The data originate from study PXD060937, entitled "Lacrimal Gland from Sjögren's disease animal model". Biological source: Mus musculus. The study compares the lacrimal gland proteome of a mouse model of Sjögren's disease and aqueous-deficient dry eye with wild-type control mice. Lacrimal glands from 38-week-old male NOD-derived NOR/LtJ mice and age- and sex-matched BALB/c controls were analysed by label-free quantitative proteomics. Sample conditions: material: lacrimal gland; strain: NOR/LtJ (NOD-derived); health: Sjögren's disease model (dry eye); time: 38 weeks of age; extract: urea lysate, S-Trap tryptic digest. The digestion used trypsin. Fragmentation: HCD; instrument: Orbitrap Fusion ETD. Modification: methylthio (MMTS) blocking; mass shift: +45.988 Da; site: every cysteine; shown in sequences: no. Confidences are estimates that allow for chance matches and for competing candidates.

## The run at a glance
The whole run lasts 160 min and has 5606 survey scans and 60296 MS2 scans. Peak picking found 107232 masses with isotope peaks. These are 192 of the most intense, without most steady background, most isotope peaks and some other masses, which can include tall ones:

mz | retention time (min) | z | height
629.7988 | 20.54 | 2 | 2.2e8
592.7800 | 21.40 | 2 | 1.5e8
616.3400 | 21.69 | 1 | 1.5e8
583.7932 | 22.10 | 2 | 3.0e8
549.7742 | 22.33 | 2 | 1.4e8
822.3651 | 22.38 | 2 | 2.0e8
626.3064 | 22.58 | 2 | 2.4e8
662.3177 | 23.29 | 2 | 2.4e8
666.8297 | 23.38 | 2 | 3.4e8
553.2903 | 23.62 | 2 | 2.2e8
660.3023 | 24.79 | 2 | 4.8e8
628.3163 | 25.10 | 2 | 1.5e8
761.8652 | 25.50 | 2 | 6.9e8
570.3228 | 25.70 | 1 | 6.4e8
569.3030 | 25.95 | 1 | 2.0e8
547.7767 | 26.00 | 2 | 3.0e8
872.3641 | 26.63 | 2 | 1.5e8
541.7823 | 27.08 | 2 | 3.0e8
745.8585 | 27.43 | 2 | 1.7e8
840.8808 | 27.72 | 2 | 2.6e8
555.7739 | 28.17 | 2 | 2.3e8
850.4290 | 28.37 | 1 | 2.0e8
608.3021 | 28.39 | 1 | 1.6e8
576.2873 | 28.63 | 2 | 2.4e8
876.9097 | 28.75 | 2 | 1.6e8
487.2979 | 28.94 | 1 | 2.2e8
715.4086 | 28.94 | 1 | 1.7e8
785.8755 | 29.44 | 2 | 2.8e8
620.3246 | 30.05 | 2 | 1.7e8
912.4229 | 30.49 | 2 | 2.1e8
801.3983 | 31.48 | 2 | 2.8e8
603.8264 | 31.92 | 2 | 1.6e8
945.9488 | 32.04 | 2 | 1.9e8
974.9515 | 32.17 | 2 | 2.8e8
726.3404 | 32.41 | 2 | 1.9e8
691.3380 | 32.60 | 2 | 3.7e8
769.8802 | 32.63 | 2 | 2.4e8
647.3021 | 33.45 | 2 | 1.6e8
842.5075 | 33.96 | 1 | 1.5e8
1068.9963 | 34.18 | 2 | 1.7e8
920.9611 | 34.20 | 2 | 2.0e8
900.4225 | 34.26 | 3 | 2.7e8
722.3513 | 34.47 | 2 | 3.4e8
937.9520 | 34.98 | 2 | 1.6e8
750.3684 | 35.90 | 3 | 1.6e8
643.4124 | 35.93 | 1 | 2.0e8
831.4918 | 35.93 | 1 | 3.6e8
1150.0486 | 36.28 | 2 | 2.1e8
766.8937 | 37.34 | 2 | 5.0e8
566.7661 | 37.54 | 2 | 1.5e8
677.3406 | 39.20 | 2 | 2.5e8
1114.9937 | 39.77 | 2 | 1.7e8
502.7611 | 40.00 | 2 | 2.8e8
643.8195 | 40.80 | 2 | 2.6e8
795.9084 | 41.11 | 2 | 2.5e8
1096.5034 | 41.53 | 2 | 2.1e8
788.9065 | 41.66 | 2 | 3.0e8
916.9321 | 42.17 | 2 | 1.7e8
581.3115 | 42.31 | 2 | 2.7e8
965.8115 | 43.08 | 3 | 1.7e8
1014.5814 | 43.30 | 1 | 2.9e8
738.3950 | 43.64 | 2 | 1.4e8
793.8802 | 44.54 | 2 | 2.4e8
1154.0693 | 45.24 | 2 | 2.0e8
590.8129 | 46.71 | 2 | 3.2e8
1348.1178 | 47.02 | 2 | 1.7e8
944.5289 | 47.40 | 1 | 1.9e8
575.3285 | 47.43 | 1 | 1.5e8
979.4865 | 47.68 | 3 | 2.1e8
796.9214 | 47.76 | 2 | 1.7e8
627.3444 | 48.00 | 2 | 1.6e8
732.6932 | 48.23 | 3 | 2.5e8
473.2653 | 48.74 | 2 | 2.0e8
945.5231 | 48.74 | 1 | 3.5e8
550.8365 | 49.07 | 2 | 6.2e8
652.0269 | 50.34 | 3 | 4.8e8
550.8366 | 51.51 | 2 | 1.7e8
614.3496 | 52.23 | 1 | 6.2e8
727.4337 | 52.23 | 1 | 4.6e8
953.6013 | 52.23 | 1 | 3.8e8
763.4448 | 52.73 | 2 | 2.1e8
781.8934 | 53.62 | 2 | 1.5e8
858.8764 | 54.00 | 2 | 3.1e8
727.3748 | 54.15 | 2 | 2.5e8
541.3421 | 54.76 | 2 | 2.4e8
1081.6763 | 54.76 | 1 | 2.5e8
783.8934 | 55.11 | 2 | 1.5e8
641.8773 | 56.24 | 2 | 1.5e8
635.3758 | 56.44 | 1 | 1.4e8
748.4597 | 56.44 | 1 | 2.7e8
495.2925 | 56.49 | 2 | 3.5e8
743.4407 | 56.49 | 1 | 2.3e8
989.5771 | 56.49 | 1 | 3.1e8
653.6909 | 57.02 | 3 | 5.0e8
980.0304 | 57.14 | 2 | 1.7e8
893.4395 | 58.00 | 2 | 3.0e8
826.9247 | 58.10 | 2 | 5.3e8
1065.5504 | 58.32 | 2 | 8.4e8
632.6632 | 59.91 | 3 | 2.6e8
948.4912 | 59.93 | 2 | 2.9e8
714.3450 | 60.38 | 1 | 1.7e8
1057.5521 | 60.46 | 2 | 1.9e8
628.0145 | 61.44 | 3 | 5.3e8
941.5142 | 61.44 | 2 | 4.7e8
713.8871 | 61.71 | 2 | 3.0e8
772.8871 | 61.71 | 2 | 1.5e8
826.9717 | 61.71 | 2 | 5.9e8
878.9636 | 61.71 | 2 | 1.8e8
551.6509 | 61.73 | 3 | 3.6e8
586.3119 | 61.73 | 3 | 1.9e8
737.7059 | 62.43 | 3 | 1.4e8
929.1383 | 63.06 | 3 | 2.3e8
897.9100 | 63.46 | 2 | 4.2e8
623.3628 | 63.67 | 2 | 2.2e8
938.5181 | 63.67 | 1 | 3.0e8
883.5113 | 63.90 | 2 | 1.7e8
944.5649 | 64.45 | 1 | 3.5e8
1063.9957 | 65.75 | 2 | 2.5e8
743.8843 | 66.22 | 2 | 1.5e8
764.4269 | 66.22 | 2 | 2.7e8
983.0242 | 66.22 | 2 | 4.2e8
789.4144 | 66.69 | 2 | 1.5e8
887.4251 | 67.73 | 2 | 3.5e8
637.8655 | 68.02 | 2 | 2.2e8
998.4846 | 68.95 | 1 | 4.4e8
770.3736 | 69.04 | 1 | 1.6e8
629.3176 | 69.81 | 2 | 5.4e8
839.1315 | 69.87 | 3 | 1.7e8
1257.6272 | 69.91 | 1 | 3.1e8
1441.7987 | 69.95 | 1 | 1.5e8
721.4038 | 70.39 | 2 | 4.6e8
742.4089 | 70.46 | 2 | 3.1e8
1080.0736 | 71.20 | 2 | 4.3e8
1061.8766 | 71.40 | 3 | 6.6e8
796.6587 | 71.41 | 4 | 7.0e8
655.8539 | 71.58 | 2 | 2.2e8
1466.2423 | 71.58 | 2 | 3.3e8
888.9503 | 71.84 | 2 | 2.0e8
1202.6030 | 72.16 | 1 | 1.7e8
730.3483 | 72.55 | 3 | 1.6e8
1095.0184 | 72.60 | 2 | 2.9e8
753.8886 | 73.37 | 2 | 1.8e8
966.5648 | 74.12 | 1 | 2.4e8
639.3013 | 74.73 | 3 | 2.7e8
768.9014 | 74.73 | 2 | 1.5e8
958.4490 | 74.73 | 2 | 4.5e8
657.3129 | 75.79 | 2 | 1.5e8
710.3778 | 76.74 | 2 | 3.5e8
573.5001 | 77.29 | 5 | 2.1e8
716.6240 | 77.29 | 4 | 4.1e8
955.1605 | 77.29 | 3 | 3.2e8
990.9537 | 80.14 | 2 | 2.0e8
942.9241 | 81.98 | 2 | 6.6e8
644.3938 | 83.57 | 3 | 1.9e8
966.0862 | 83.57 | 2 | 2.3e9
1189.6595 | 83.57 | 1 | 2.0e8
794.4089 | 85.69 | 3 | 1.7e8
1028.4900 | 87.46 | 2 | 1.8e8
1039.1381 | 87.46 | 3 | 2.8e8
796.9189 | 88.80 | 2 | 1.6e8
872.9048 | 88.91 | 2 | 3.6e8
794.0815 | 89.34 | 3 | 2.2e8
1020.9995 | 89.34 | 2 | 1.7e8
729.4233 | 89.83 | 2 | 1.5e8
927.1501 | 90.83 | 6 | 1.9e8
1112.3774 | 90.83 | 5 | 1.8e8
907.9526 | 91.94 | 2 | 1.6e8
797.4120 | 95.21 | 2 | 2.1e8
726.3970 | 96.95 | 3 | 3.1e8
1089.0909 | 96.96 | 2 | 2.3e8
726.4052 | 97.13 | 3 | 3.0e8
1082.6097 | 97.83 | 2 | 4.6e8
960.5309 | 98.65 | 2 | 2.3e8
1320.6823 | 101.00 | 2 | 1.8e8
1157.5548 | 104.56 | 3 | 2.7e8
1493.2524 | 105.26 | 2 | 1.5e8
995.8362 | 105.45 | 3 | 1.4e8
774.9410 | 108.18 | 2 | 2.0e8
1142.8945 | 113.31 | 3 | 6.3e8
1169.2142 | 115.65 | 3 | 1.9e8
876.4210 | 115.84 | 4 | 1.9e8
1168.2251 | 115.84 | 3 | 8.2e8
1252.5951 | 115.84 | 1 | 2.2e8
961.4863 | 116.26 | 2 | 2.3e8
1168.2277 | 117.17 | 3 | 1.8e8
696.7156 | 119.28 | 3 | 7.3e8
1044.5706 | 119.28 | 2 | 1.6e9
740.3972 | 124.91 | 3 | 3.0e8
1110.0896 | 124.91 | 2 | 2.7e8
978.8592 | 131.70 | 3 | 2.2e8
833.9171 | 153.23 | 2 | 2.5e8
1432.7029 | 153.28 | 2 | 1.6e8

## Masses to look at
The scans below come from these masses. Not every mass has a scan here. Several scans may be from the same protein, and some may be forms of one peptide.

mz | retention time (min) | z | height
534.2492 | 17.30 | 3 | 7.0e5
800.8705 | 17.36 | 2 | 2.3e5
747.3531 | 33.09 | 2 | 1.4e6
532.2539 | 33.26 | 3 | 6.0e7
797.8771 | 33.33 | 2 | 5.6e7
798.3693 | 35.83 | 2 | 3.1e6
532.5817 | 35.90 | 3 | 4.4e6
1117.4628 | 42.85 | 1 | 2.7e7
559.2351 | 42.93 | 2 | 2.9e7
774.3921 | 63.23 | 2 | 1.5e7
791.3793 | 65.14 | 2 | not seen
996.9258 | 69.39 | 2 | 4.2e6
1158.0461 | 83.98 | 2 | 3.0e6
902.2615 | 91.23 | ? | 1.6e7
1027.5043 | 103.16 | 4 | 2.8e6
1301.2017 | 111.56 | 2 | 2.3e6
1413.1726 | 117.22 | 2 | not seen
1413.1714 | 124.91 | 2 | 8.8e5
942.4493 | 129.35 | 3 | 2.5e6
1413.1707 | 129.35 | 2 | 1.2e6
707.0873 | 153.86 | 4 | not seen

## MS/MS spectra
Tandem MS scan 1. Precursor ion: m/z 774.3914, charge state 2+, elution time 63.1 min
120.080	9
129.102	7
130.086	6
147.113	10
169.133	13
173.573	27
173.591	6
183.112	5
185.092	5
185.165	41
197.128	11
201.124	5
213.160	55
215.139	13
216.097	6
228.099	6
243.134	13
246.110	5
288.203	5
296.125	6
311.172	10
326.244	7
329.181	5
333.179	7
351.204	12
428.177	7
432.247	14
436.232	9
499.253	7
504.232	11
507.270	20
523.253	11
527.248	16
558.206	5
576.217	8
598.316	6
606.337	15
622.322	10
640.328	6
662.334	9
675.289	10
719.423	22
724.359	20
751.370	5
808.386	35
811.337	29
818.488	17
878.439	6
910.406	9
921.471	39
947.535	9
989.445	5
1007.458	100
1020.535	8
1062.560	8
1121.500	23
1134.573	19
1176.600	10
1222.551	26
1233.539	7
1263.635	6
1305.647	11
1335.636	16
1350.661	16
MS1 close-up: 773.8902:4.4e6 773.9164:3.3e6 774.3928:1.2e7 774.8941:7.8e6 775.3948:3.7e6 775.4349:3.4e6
Peptide call: IVLTNPVCTEVGEK
Probability correct: 99%
Protein: Eukaryotic translation initiation factor 2 subunit 3, X-linked (Eif2s3x, Q9Z0N1) (or a close relative)
Peaks accounted for:
y1-H2O 129.10
y1-NH3 130.09
y1 147.11
internal PV-CO 169.13
a2 185.17
internal PV 197.13
b2 213.16
internal LT 215.14
internal TN 216.10
internal NPV 311.17
b3 326.24
internal LTN 329.18
y3 333.18
y4 432.25
y9²⁺ 504.23
internal PVCTE 576.22
y6 662.33
internal PVCTEV 675.29
y7 811.34
y8 910.41
y9-H2O 989.45
y9 1007.46
y10 1121.50
y11 1222.55
y12 1335.64

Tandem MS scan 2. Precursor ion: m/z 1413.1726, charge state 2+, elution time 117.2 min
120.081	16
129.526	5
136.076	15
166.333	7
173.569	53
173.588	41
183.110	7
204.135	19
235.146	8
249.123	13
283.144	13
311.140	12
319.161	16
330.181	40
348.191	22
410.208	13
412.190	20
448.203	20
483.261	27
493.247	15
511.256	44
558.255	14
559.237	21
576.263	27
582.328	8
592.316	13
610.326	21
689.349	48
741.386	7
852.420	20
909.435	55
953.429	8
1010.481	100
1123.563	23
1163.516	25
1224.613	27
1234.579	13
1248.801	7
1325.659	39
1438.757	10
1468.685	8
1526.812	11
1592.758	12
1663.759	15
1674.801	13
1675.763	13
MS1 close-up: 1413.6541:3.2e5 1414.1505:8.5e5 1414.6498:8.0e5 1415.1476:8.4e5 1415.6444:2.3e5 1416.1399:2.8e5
Peptide call: VTFYVLENGQCSLTTITGYLQEDGK
Probability correct: 99%
Protein: Predicted gene 5938 (Gm5938, A2AEN9)
Peaks accounted for:
imm. F 120.08
imm. Y 136.08
b2-H2O 183.11
y2 204.14
internal TF 249.12
internal FY-CO 283.14
internal FY 311.14
y3 319.16
b3-H2O 330.18
b3 348.19
internal FYV 410.21
internal TFY 412.19
y4 448.20
a4 483.26
b4-H2O 493.25
b4 511.26
y5-H2O 558.26
y5-NH3 559.24
y5 576.26
a5 582.33
b5-H2O 592.32
b5 610.33
y6 689.35
y7 852.42
y8 909.44
y9 1010.48
y10 1123.56
y11 1224.61
y12 1325.66
y13 1438.76

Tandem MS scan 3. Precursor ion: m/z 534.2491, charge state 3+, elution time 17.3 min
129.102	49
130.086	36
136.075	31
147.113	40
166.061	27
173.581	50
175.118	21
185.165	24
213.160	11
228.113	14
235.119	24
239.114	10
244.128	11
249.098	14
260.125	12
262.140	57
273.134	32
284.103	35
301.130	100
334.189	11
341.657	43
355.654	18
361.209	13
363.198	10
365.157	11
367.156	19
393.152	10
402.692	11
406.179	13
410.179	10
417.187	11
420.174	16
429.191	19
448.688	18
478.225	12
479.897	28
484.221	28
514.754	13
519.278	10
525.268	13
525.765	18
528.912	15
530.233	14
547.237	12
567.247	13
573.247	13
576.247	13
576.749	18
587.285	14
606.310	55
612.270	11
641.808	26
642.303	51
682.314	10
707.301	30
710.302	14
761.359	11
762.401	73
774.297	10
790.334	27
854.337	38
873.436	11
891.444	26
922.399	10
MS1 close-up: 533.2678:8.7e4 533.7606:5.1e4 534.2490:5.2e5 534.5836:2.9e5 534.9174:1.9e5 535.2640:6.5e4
Peptide call: YHQSGHEGVSSAVDK
Probability correct: 99%
Protein: CD151 antigen (Cd151, O35566)
Peaks accounted for:
y1-H2O 129.10
y1-NH3 130.09
imm. Y 136.08
y1 147.11
y2-H2O 244.13
y2 262.14
a2 273.13
b2 301.13
b6²⁺ 355.65
y3 361.21
internal HQSG 410.18
b7²⁺ 420.17
b3 429.19
b8²⁺ 448.69
y14³⁺ 479.90
y10²⁺ 514.75
y5 519.28
b5 573.25
b11-H2O²⁺ 576.25
b11-H2O²⁺+i 576.75
y6 606.31
y13-H2O²⁺ 641.81
y13-NH3²⁺ 642.30
b6 710.30
y8 762.40
y9-H2O 873.44
y9 891.44

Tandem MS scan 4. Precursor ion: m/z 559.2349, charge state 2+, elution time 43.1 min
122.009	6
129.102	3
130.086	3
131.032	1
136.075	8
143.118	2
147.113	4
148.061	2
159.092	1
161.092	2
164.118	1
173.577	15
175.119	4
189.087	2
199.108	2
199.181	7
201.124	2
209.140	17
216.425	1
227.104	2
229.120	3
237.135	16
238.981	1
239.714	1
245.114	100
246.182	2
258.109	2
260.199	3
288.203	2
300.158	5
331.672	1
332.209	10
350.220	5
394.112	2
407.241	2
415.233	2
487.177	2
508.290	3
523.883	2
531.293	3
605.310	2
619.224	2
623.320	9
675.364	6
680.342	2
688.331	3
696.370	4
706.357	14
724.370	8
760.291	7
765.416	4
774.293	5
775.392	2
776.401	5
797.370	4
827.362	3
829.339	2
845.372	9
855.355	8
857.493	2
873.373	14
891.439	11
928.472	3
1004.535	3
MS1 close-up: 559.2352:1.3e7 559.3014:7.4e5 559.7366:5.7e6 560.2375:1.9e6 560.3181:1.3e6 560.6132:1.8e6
Peptide call: HVLGTDTCPE
Probability correct: 99%
Protein: Predicted gene 5938 (Gm5938, A2AEN9)
Peaks accounted for:
y1 148.06
a2 209.14
y2-H2O 227.10
b2 237.14
y2 245.11
b3-H2O 332.21
b3 350.22
y3 394.11
b4 407.24
b5 508.29
b6-H2O 605.31
b6 623.32
a7 696.37
b7-H2O 706.36
b7 724.37
b8-H2O 855.36

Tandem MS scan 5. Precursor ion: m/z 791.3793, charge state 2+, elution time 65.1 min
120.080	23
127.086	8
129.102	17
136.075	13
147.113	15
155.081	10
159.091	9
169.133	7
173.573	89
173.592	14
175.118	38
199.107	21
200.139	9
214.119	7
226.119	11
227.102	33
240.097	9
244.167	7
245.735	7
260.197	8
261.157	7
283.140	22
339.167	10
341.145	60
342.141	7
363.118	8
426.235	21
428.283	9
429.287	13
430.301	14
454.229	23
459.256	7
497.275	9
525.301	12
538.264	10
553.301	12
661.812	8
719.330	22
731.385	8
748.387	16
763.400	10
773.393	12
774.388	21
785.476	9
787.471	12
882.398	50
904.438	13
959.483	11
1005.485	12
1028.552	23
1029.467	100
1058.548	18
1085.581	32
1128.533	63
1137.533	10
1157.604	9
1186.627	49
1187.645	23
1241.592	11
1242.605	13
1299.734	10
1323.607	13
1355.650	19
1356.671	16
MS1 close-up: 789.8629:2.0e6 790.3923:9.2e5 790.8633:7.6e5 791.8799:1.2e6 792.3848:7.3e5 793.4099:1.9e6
Peptide call: PENLVFYSENVDR
Probability correct: 99%
Protein: Predicted gene 5938 (Gm5938, A2AEN9)
Peaks accounted for:
imm. F 120.08
imm. Y 136.08
y1 175.12
a2 199.11
internal NV 214.12
b2 227.10
b3 341.15
a4 426.24
b4 454.23
a5 525.30
b5 553.30
y6 719.33
y7 882.40
y8 1029.47
y9 1128.53
y10 1241.59
y10+i 1242.61
y11 1355.65

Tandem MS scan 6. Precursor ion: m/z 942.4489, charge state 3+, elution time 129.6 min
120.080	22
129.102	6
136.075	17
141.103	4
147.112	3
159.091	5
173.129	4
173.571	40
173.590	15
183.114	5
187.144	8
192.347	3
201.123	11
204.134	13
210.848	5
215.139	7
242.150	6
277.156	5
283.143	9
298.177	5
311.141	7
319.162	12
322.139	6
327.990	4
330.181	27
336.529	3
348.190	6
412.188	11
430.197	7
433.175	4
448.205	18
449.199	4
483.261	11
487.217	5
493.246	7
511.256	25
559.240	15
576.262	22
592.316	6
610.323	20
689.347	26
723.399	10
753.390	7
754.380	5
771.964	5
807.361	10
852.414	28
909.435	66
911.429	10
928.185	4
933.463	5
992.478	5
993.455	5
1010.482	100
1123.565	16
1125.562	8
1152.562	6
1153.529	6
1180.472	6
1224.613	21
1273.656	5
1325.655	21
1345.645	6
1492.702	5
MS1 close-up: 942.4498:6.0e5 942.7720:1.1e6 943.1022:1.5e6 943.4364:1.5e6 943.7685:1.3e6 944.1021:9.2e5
The same neutral mass as scan 2, in a different charge state, but 12 min later. Recurring here: scan 2's y5, y6, y7, y8, y9, y10, y11 and y12.
Peptide call: VTFYVLENGQCSLTTITGYLQEDGK
Probability correct: 99%
Protein: Predicted gene 5938 (Gm5938, A2AEN9)
Peaks accounted for:
imm. F 120.08
y1-H2O 129.10
imm. Y 136.08
y1 147.11
a2 173.13
b2-H2O 183.11
internal LT-CO 187.14
b2 201.12
y2 204.13
internal LT 215.14
internal LQ 242.15
internal YL 277.16
internal FY-CO 283.14
internal FY 311.14
y3 319.16
internal TGY 322.14
b3-H2O 330.18
b3 348.19
internal TFY 412.19
y4-H2O 430.20
y4 448.21
a4 483.26
b4-H2O 493.25
b4 511.26
y5-NH3 559.24
y5 576.26
b5-H2O 592.32
b5 610.32
y6 689.35
b6 723.40
y14-H2O²⁺ 754.38
y7 852.41
y8 909.44
y9-H2O 992.48
y9-NH3 993.46
y9 1010.48
y10 1123.57
y11 1224.61
y12 1325.66

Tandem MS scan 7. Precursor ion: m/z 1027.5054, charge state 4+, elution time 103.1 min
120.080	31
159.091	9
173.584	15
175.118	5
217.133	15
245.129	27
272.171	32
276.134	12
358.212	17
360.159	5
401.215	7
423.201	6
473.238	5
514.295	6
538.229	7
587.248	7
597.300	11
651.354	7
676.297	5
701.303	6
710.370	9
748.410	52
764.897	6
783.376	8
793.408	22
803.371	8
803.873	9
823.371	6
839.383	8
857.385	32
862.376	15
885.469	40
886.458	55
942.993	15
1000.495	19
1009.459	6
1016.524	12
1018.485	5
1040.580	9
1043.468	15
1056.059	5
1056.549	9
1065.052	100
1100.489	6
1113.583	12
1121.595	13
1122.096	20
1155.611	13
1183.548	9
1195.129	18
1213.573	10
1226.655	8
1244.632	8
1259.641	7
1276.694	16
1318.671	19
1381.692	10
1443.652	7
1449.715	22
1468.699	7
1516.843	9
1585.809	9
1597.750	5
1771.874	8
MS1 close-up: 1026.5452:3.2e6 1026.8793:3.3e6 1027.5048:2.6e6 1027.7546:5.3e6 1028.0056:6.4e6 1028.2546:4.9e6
Peptide call: MEPAGSQGVWGLDDFQFLPFIWGSSQLIDHPHLEPR
Probability correct: 99%
Protein: Serine/threonine-protein phosphatase 2A activator (Ptpa, P58389)
Peaks accounted for:
imm. F 120.08
imm. W 159.09
y1 175.12
internal PF-CO 217.13
internal PF 245.13
y2 272.17
internal FQ 276.13
internal FLP 358.21
y3 401.22
internal FQF 423.20
y4 514.30
internal DFQF 538.23
y5 651.35
y18³⁺ 710.37
y6 748.41
y13²⁺ 764.90
y14²⁺ 793.41
b9-H2O 839.38
b9 857.39
y7 885.47
y15²⁺ 886.46
y16²⁺ 942.99
y8 1000.50
y17²⁺ 1016.52
b10 1043.47
y18-NH3²⁺ 1056.55
y18²⁺ 1065.05
b11 1100.49
y9 1113.58
y19²⁺ 1121.60
y19²⁺+i 1122.10
y20²⁺ 1195.13
b12 1213.57
y10 1226.66
y23-NH3²⁺ 1381.69
y14 1585.81
y15 1771.87
Apparently also in the isolation window: AGEYSVMYDGFNTFTILK/2 at m/z 1028.49, with y9 1040.58, y10 1155.61, y11 1318.67, y12 1449.72

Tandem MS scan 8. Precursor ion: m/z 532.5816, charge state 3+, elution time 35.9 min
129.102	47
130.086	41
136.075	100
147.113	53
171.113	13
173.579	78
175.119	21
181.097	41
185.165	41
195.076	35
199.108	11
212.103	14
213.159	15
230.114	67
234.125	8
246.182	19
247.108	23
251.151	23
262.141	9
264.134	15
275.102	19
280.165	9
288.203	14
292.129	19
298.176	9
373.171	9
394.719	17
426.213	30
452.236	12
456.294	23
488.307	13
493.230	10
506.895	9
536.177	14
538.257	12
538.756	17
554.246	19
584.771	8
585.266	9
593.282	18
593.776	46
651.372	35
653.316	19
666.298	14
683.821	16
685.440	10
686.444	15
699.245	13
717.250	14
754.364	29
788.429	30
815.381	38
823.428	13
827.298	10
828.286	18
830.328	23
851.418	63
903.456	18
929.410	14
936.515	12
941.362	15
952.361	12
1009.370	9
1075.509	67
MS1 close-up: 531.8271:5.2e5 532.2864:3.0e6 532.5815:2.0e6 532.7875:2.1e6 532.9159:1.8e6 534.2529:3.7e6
Peptide call: TQYQGDN(+0.98)HYELVK
Probability correct: 99%
Protein: Predicted gene 5938 (Gm5938, A2AEN9)
Peaks accounted for:
y1-H2O 129.10
y1-NH3 130.09
imm. Y 136.08
y1 147.11
b2-H2O 212.10
b2 230.11
y2 246.18
y6²⁺ 394.72
y7²⁺ 452.24
y4 488.31
y9²⁺ 538.26
y10-H2O²⁺ 593.28
y10-NH3²⁺ 593.78
y5 651.37
y11²⁺ 683.82
y6 788.43
y7 903.46
y9 1075.51

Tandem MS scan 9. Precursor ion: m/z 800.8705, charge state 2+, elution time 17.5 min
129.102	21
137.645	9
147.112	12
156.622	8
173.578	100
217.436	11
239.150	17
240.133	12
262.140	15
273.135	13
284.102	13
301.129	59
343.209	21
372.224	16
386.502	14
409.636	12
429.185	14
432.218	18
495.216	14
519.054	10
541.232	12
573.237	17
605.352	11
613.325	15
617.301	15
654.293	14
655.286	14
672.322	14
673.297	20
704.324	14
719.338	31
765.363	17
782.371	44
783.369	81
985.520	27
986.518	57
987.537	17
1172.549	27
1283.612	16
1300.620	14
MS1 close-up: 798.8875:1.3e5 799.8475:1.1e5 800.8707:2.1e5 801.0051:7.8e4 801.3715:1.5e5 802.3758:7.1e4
Same neutral mass as scan 3, in a different charge state and at about the same time. Shared peaks include scan 3's b2, b3, b5, y1 and y2.
Peptide call: YHQSGHEGVSSAVDK
Probability correct: 90%
Protein: CD151 antigen (Cd151, O35566)
Peaks accounted for:
y1-H2O 129.10
y1 147.11
y2 262.14
a2 273.14
b2 301.13
b3 429.19
b5 573.24
y14²⁺ 719.34
y12 1172.55
y13 1300.62

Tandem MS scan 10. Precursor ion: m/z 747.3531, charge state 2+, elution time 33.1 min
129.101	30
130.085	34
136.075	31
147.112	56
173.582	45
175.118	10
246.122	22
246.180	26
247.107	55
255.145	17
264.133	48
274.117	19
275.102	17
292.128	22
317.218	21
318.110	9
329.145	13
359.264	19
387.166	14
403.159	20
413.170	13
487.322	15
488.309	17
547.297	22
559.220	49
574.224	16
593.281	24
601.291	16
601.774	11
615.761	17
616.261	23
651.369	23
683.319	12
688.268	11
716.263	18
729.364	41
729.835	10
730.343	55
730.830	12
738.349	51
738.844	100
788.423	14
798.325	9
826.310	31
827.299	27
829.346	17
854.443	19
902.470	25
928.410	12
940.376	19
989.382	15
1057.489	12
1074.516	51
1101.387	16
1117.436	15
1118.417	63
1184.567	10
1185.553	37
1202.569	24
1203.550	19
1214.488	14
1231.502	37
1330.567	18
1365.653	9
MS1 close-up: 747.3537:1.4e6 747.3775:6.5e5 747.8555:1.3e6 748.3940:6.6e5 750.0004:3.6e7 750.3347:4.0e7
Compared with scan 8, this peptide measures about 102.03 Da lighter. Recurring here: that scan's y1, y2, y4, y5 and y6.
Peptide call: QYQGDNHYELVK
Probability correct: 99%
Protein: Predicted gene 5938 (Gm5938, A2AEN9)
Peaks accounted for:
y1-H2O 129.10
y1-NH3 130.09
imm. Y 136.08
y1 147.11
y2 246.18
a2 264.13
b2-H2O 274.12
b2-NH3 275.10
b2 292.13
y3 359.26
b3-NH3 403.16
b7-H2O²⁺ 413.17
y4 488.31
b9-H2O²⁺ 559.22
b5-H2O 574.22
y10-NH3²⁺ 593.28
b10-H2O²⁺ 615.76
b10-H2O²⁺+i 616.26
y5 651.37
y11²⁺ 683.32
b6-H2O 688.27
p-H2O²⁺ 738.35
p-NH3²⁺ 738.84
y6 788.42
b7-NH3 826.31
y7 902.47
b8-NH3 989.38
y9-NH3 1057.49
y9 1074.52
b9-H2O 1117.44
b9-NH3 1118.42
y10-H2O 1184.57
y10-NH3 1185.55
y10 1202.57
b10-NH3 1231.50
b11-NH3 1330.57
y11 1365.65

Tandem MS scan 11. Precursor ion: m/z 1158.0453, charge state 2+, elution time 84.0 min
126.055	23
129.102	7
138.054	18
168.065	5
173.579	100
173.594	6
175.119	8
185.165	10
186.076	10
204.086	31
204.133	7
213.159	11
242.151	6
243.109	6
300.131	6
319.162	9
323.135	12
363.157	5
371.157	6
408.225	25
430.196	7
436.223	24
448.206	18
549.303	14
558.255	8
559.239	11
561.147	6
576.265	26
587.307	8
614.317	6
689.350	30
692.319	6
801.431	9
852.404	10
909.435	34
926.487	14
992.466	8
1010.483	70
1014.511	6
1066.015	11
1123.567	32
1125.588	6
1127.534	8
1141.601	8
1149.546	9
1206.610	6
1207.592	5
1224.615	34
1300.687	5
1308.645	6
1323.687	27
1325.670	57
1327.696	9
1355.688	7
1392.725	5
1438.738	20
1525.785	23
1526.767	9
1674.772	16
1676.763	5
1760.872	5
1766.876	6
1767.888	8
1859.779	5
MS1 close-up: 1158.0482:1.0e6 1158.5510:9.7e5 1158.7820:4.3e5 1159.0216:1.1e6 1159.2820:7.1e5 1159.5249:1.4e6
Against scan 6, this peptide measures about 510.25 Da lighter. Recurring here: that scan's y5, y6, y7, y8, y9, y10, y11 and y12.
Peptide call: VLENGQCSLTTITGYLQEDGK
Probability correct: 99%
Protein: Predicted gene 5938 (Gm5938, A2AEN9)
Peaks accounted for:
y1-H2O 129.10
a2 185.17
y2 204.13
b2 213.16
internal LQ 242.15
internal NGQ 300.13
y3 319.16
y4-H2O 430.20
y4 448.21
y5-H2O 558.26
y5-NH3 559.24
y5 576.27
y6 689.35
y7 852.40
y8 909.44
y9-H2O 992.47
y9 1010.48
y10 1123.57
p-NH3²⁺ 1149.55
y11-H2O 1206.61
y11-NH3 1207.59
y11 1224.62
y12-NH3 1308.65
y12 1325.67
y13 1438.74
y14 1525.79
y15 1674.77

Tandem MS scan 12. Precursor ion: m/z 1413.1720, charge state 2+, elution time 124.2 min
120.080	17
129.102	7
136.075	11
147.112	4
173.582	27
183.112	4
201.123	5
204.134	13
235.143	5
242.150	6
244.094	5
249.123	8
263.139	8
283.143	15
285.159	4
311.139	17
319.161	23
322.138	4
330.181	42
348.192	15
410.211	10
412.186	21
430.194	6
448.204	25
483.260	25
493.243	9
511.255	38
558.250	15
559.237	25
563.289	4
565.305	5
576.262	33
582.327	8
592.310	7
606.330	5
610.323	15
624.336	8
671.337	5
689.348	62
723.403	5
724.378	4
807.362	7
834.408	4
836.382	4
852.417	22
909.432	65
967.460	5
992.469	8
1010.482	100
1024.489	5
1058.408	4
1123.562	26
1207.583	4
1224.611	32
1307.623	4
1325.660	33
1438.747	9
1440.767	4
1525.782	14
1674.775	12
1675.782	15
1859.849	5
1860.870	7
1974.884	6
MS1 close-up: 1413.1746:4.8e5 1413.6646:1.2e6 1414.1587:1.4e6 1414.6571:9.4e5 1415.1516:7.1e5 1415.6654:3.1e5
The same precursor as scan 2, but 7 min later. Recurring here: scan 2's y6, y7, y8, y9, y10, y11, y12 and y13.
Peptide call: VTFYVLENGQCSLTTITGYLQEDGK
Probability correct: 99%
Protein: Predicted gene 5938 (Gm5938, A2AEN9)
Peaks accounted for:
imm. F 120.08
y1-H2O 129.10
imm. Y 136.08
y1 147.11
b2-H2O 183.11
b2 201.12
y2 204.13
internal YV-CO 235.14
internal LQ 242.15
internal EN 244.09
internal TF 249.12
internal YV 263.14
internal FY-CO 283.14
internal FY 311.14
y3 319.16
internal TGY 322.14
b3-H2O 330.18
b3 348.19
internal FYV 410.21
internal TFY 412.19
y4-H2O 430.19
y4 448.20
a4 483.26
b4-H2O 493.24
b4 511.26
y5-H2O 558.25
y5-NH3 559.24
y5 576.26
a5 582.33
b5-H2O 592.31
b5 610.32
y6-H2O 671.34
y6 689.35
b6 723.40
y7 852.42
y8 909.43
y9-H2O 992.47
y9 1010.48
y10 1123.56
y11-NH3 1207.58
y11 1224.61
y12 1325.66
y13 1438.75
y14 1525.78
y15 1674.78
y15+i 1675.78
y17 1859.85

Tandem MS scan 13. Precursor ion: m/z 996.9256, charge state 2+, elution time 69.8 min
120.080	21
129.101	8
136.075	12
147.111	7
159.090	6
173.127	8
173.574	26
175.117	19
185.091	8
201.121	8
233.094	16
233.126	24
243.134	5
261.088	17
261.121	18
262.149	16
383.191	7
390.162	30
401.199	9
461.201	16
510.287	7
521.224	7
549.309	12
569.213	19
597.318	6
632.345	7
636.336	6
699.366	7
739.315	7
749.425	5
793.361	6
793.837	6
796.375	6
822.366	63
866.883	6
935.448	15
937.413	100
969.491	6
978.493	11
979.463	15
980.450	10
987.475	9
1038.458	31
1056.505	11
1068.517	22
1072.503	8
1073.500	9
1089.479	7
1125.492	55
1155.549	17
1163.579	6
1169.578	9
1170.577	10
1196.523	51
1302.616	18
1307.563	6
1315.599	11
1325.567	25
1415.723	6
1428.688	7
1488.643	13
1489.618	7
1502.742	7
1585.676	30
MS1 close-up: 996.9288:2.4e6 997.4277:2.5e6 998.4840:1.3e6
Peptide call: EMFPYEASTPTGISASCR
Probability correct: 99%
Protein: Lamina-associated polypeptide 2, isoforms beta/delta/epsilon/gamma (Tmpo, Q61029)
Peaks accounted for:
imm. F 120.08
imm. Y 136.08
y1 175.12
a2 233.09
internal PY-CO 233.13
b2 261.09
internal PY 261.12
internal PYE 390.16
internal PYEA 461.20
y5 569.21
y7 739.32
y16²⁺ 866.88
y9 937.41
y10 1038.46
y11 1125.49
y12 1196.52
y13-H2O 1307.56
y13 1325.57
y14 1488.64
y15 1585.68
Apparently also in the isolation window: SLEAYLNQHLPGFGSDSR/2 at m/z 995.98, with b2 201.12, y2 262.15, b4 401.20, y5 521.22, y8 822.37, y9 935.45, b9 1056.51, y10 1072.50, b10 1169.58

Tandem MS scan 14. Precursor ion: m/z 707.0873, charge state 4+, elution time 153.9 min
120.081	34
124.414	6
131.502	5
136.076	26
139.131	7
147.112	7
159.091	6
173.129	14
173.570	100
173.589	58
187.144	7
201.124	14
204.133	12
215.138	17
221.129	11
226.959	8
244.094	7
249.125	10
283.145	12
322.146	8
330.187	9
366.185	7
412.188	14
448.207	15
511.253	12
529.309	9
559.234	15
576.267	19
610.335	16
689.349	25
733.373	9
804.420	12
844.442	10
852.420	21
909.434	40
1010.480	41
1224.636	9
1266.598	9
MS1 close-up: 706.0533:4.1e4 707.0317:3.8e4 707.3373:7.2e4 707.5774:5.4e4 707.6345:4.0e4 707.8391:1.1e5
The same neutral mass as scan 6, in a different charge state, but 24 min later. Shared peaks include that scan's y1, y2, y4, y5, y6, y7, y8 and y9.
Peptide call: VTFYVLENGQCSLTTITGYLQEDGK
Probability correct: 90%
Protein: Predicted gene 5938 (Gm5938, A2AEN9)
Peaks accounted for:
imm. F 120.08
imm. Y 136.08
y1 147.11
a2 173.13
internal LT-CO 187.14
b2 201.12
y2 204.13
internal LT 215.14
internal TF-CO 221.13
internal EN 244.09
internal TF 249.13
b3-H2O 330.19
internal TFY 412.19
y4 448.21
b4 511.25
y5-NH3 559.23
y5 576.27
b5 610.34
y6 689.35
y7 852.42
y8 909.43
y9 1010.48

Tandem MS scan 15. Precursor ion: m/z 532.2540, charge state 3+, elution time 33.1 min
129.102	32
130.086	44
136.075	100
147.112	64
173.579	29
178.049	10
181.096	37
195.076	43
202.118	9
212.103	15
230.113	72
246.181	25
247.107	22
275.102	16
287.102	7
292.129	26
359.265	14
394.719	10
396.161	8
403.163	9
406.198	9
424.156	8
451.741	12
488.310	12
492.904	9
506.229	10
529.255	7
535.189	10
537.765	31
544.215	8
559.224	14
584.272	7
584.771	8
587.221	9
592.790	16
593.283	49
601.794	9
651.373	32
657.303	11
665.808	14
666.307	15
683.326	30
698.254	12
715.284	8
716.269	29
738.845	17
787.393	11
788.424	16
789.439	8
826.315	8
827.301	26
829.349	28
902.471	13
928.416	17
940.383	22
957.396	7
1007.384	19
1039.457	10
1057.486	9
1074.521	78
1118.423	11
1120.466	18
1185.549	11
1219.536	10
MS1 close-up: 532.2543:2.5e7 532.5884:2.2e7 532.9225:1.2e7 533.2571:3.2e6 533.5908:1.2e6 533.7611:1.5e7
Compared with scan 8, the neutral mass is about 0.98 Da lighter. Shared peaks include scan 8's b2, y1, y2, y4, y5, y6 and y6²⁺. Moved by the same mass, divided by the ion's charge: scan 8's y7 to 902.47, y7²⁺ to 451.74, y9 to 1074.52, y9²⁺ to 537.77, y11²⁺ to 683.33.
Peptide call: TQYQGDNHYELVK
Probability correct: 99%
Protein: Predicted gene 5938 (Gm5938, A2AEN9)
Peaks accounted for:
y1-H2O 129.10
y1-NH3 130.09
imm. Y 136.08
y1 147.11
a2 202.12
b2-H2O 212.10
b2 230.11
y2 246.18
internal QY 292.13
y3 359.27
y6²⁺ 394.72
internal YEL 406.20
internal GDNH 424.16
y7²⁺ 451.74
y4 488.31
y9-NH3²⁺ 529.26
y9²⁺ 537.77
internal NHYE 544.22
y10-H2O²⁺ 592.79
y10-NH3²⁺ 593.28
y10²⁺ 601.79
y5 651.37
y11²⁺ 683.33
y12-NH3²⁺ 738.85
y6 788.42
y7 902.47
y9-NH3 1057.49
y9 1074.52
y10-NH3 1185.55

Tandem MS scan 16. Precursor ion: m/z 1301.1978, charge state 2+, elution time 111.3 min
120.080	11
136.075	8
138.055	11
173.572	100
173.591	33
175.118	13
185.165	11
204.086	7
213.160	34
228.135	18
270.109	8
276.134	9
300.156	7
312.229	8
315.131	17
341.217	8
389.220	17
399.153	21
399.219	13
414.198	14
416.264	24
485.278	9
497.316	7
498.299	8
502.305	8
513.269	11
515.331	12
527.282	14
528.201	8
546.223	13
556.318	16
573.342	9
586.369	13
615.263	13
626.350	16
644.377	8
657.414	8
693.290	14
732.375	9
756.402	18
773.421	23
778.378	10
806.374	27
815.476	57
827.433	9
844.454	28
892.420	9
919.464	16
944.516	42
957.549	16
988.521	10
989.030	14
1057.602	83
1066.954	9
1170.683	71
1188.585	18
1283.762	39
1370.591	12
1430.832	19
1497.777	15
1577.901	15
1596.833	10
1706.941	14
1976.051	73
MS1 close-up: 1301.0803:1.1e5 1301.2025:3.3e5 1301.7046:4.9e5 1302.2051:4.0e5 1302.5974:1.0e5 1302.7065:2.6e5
Peptide call: IVVQGEPGDEFFIILEGTAAVLQR
Probability correct: 99%
Protein: cAMP-dependent protein kinase type I-alpha regulatory subunit (Prkar1a, Q9DBC7)
Peaks accounted for:
imm. F 120.08
y1 175.12
a2 185.17
b2 213.16
internal VQ 228.14
internal PGD 270.11
internal LEG 300.16
b3 312.23
internal QGE 315.13
internal VLQ 341.22
internal EPGD 399.15
internal VQGE 414.20
y3 416.26
b5 497.32
y4-NH3 498.30
y4 515.33
internal PGDEF 546.22
y5 586.37
b6 626.35
y6 657.41
internal PGDEFF 693.29
y8 815.48
y9 944.52
y18²⁺ 988.52
y18²⁺+i 989.03
y10 1057.60
y11 1170.68
y12 1283.76
y13 1430.83
y14 1577.90
y15 1706.94
y18 1976.05

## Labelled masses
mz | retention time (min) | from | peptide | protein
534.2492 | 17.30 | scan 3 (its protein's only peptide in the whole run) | YHQSGHEGVSSAVDK | Cd151 (rests on one peptide)
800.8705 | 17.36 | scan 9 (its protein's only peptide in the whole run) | YHQSGHEGVSSAVDK | Cd151 (rests on one peptide)
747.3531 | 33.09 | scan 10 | QYQGDNHYELVK | Predicted gene 5938 (A2AEN9)
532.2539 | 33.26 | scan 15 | TQYQGDNHYELVK | Predicted gene 5938 (A2AEN9)
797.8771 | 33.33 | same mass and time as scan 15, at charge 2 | TQYQGDNHYELVK | Predicted gene 5938 (A2AEN9)
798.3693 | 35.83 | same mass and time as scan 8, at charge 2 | TQYQGDN(+0.98)HYELVK | Predicted gene 5938 (A2AEN9)
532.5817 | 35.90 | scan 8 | TQYQGDN(+0.98)HYELVK | Predicted gene 5938 (A2AEN9)
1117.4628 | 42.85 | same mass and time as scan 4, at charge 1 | HVLGTDTCPE | Predicted gene 5938 (A2AEN9)
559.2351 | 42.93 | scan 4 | HVLGTDTCPE | Predicted gene 5938 (A2AEN9)
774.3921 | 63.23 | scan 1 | IVLTNPVCTEVGEK | Eif2s3x (or a close relative)
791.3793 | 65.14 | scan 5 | PENLVFYSENVDR | Predicted gene 5938 (A2AEN9)
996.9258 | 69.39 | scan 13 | EMFPYEASTPTGISASCR | Tmpo
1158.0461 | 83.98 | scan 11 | VLENGQCSLTTITGYLQEDGK | Predicted gene 5938 (A2AEN9)
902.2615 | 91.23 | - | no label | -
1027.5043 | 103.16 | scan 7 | MEPAGSQGVWGLDDFQFLPFIWGSSQLIDHPHLEPR | Ptpa
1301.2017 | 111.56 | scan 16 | IVVQGEPGDEFFIILEGTAAVLQR | Prkar1a
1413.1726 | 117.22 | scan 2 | VTFYVLENGQCSLTTITGYLQEDGK | Predicted gene 5938 (A2AEN9)
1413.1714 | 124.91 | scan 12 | VTFYVLENGQCSLTTITGYLQEDGK | Predicted gene 5938 (A2AEN9)
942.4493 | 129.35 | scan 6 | VTFYVLENGQCSLTTITGYLQEDGK | Predicted gene 5938 (A2AEN9)
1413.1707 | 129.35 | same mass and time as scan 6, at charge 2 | VTFYVLENGQCSLTTITGYLQEDGK | Predicted gene 5938 (A2AEN9)
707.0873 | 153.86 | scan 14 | VTFYVLENGQCSLTTITGYLQEDGK | Predicted gene 5938 (A2AEN9)

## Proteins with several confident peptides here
- Scans 2, 4, 5, 6, 8, 10, 11, 12, 14 and 15: 6 peptides of Predicted gene 5938 (Gm5938, A2AEN9). These scans cover residues 59-83, 87-99, 102-114 and 154-163 of its 163 residues.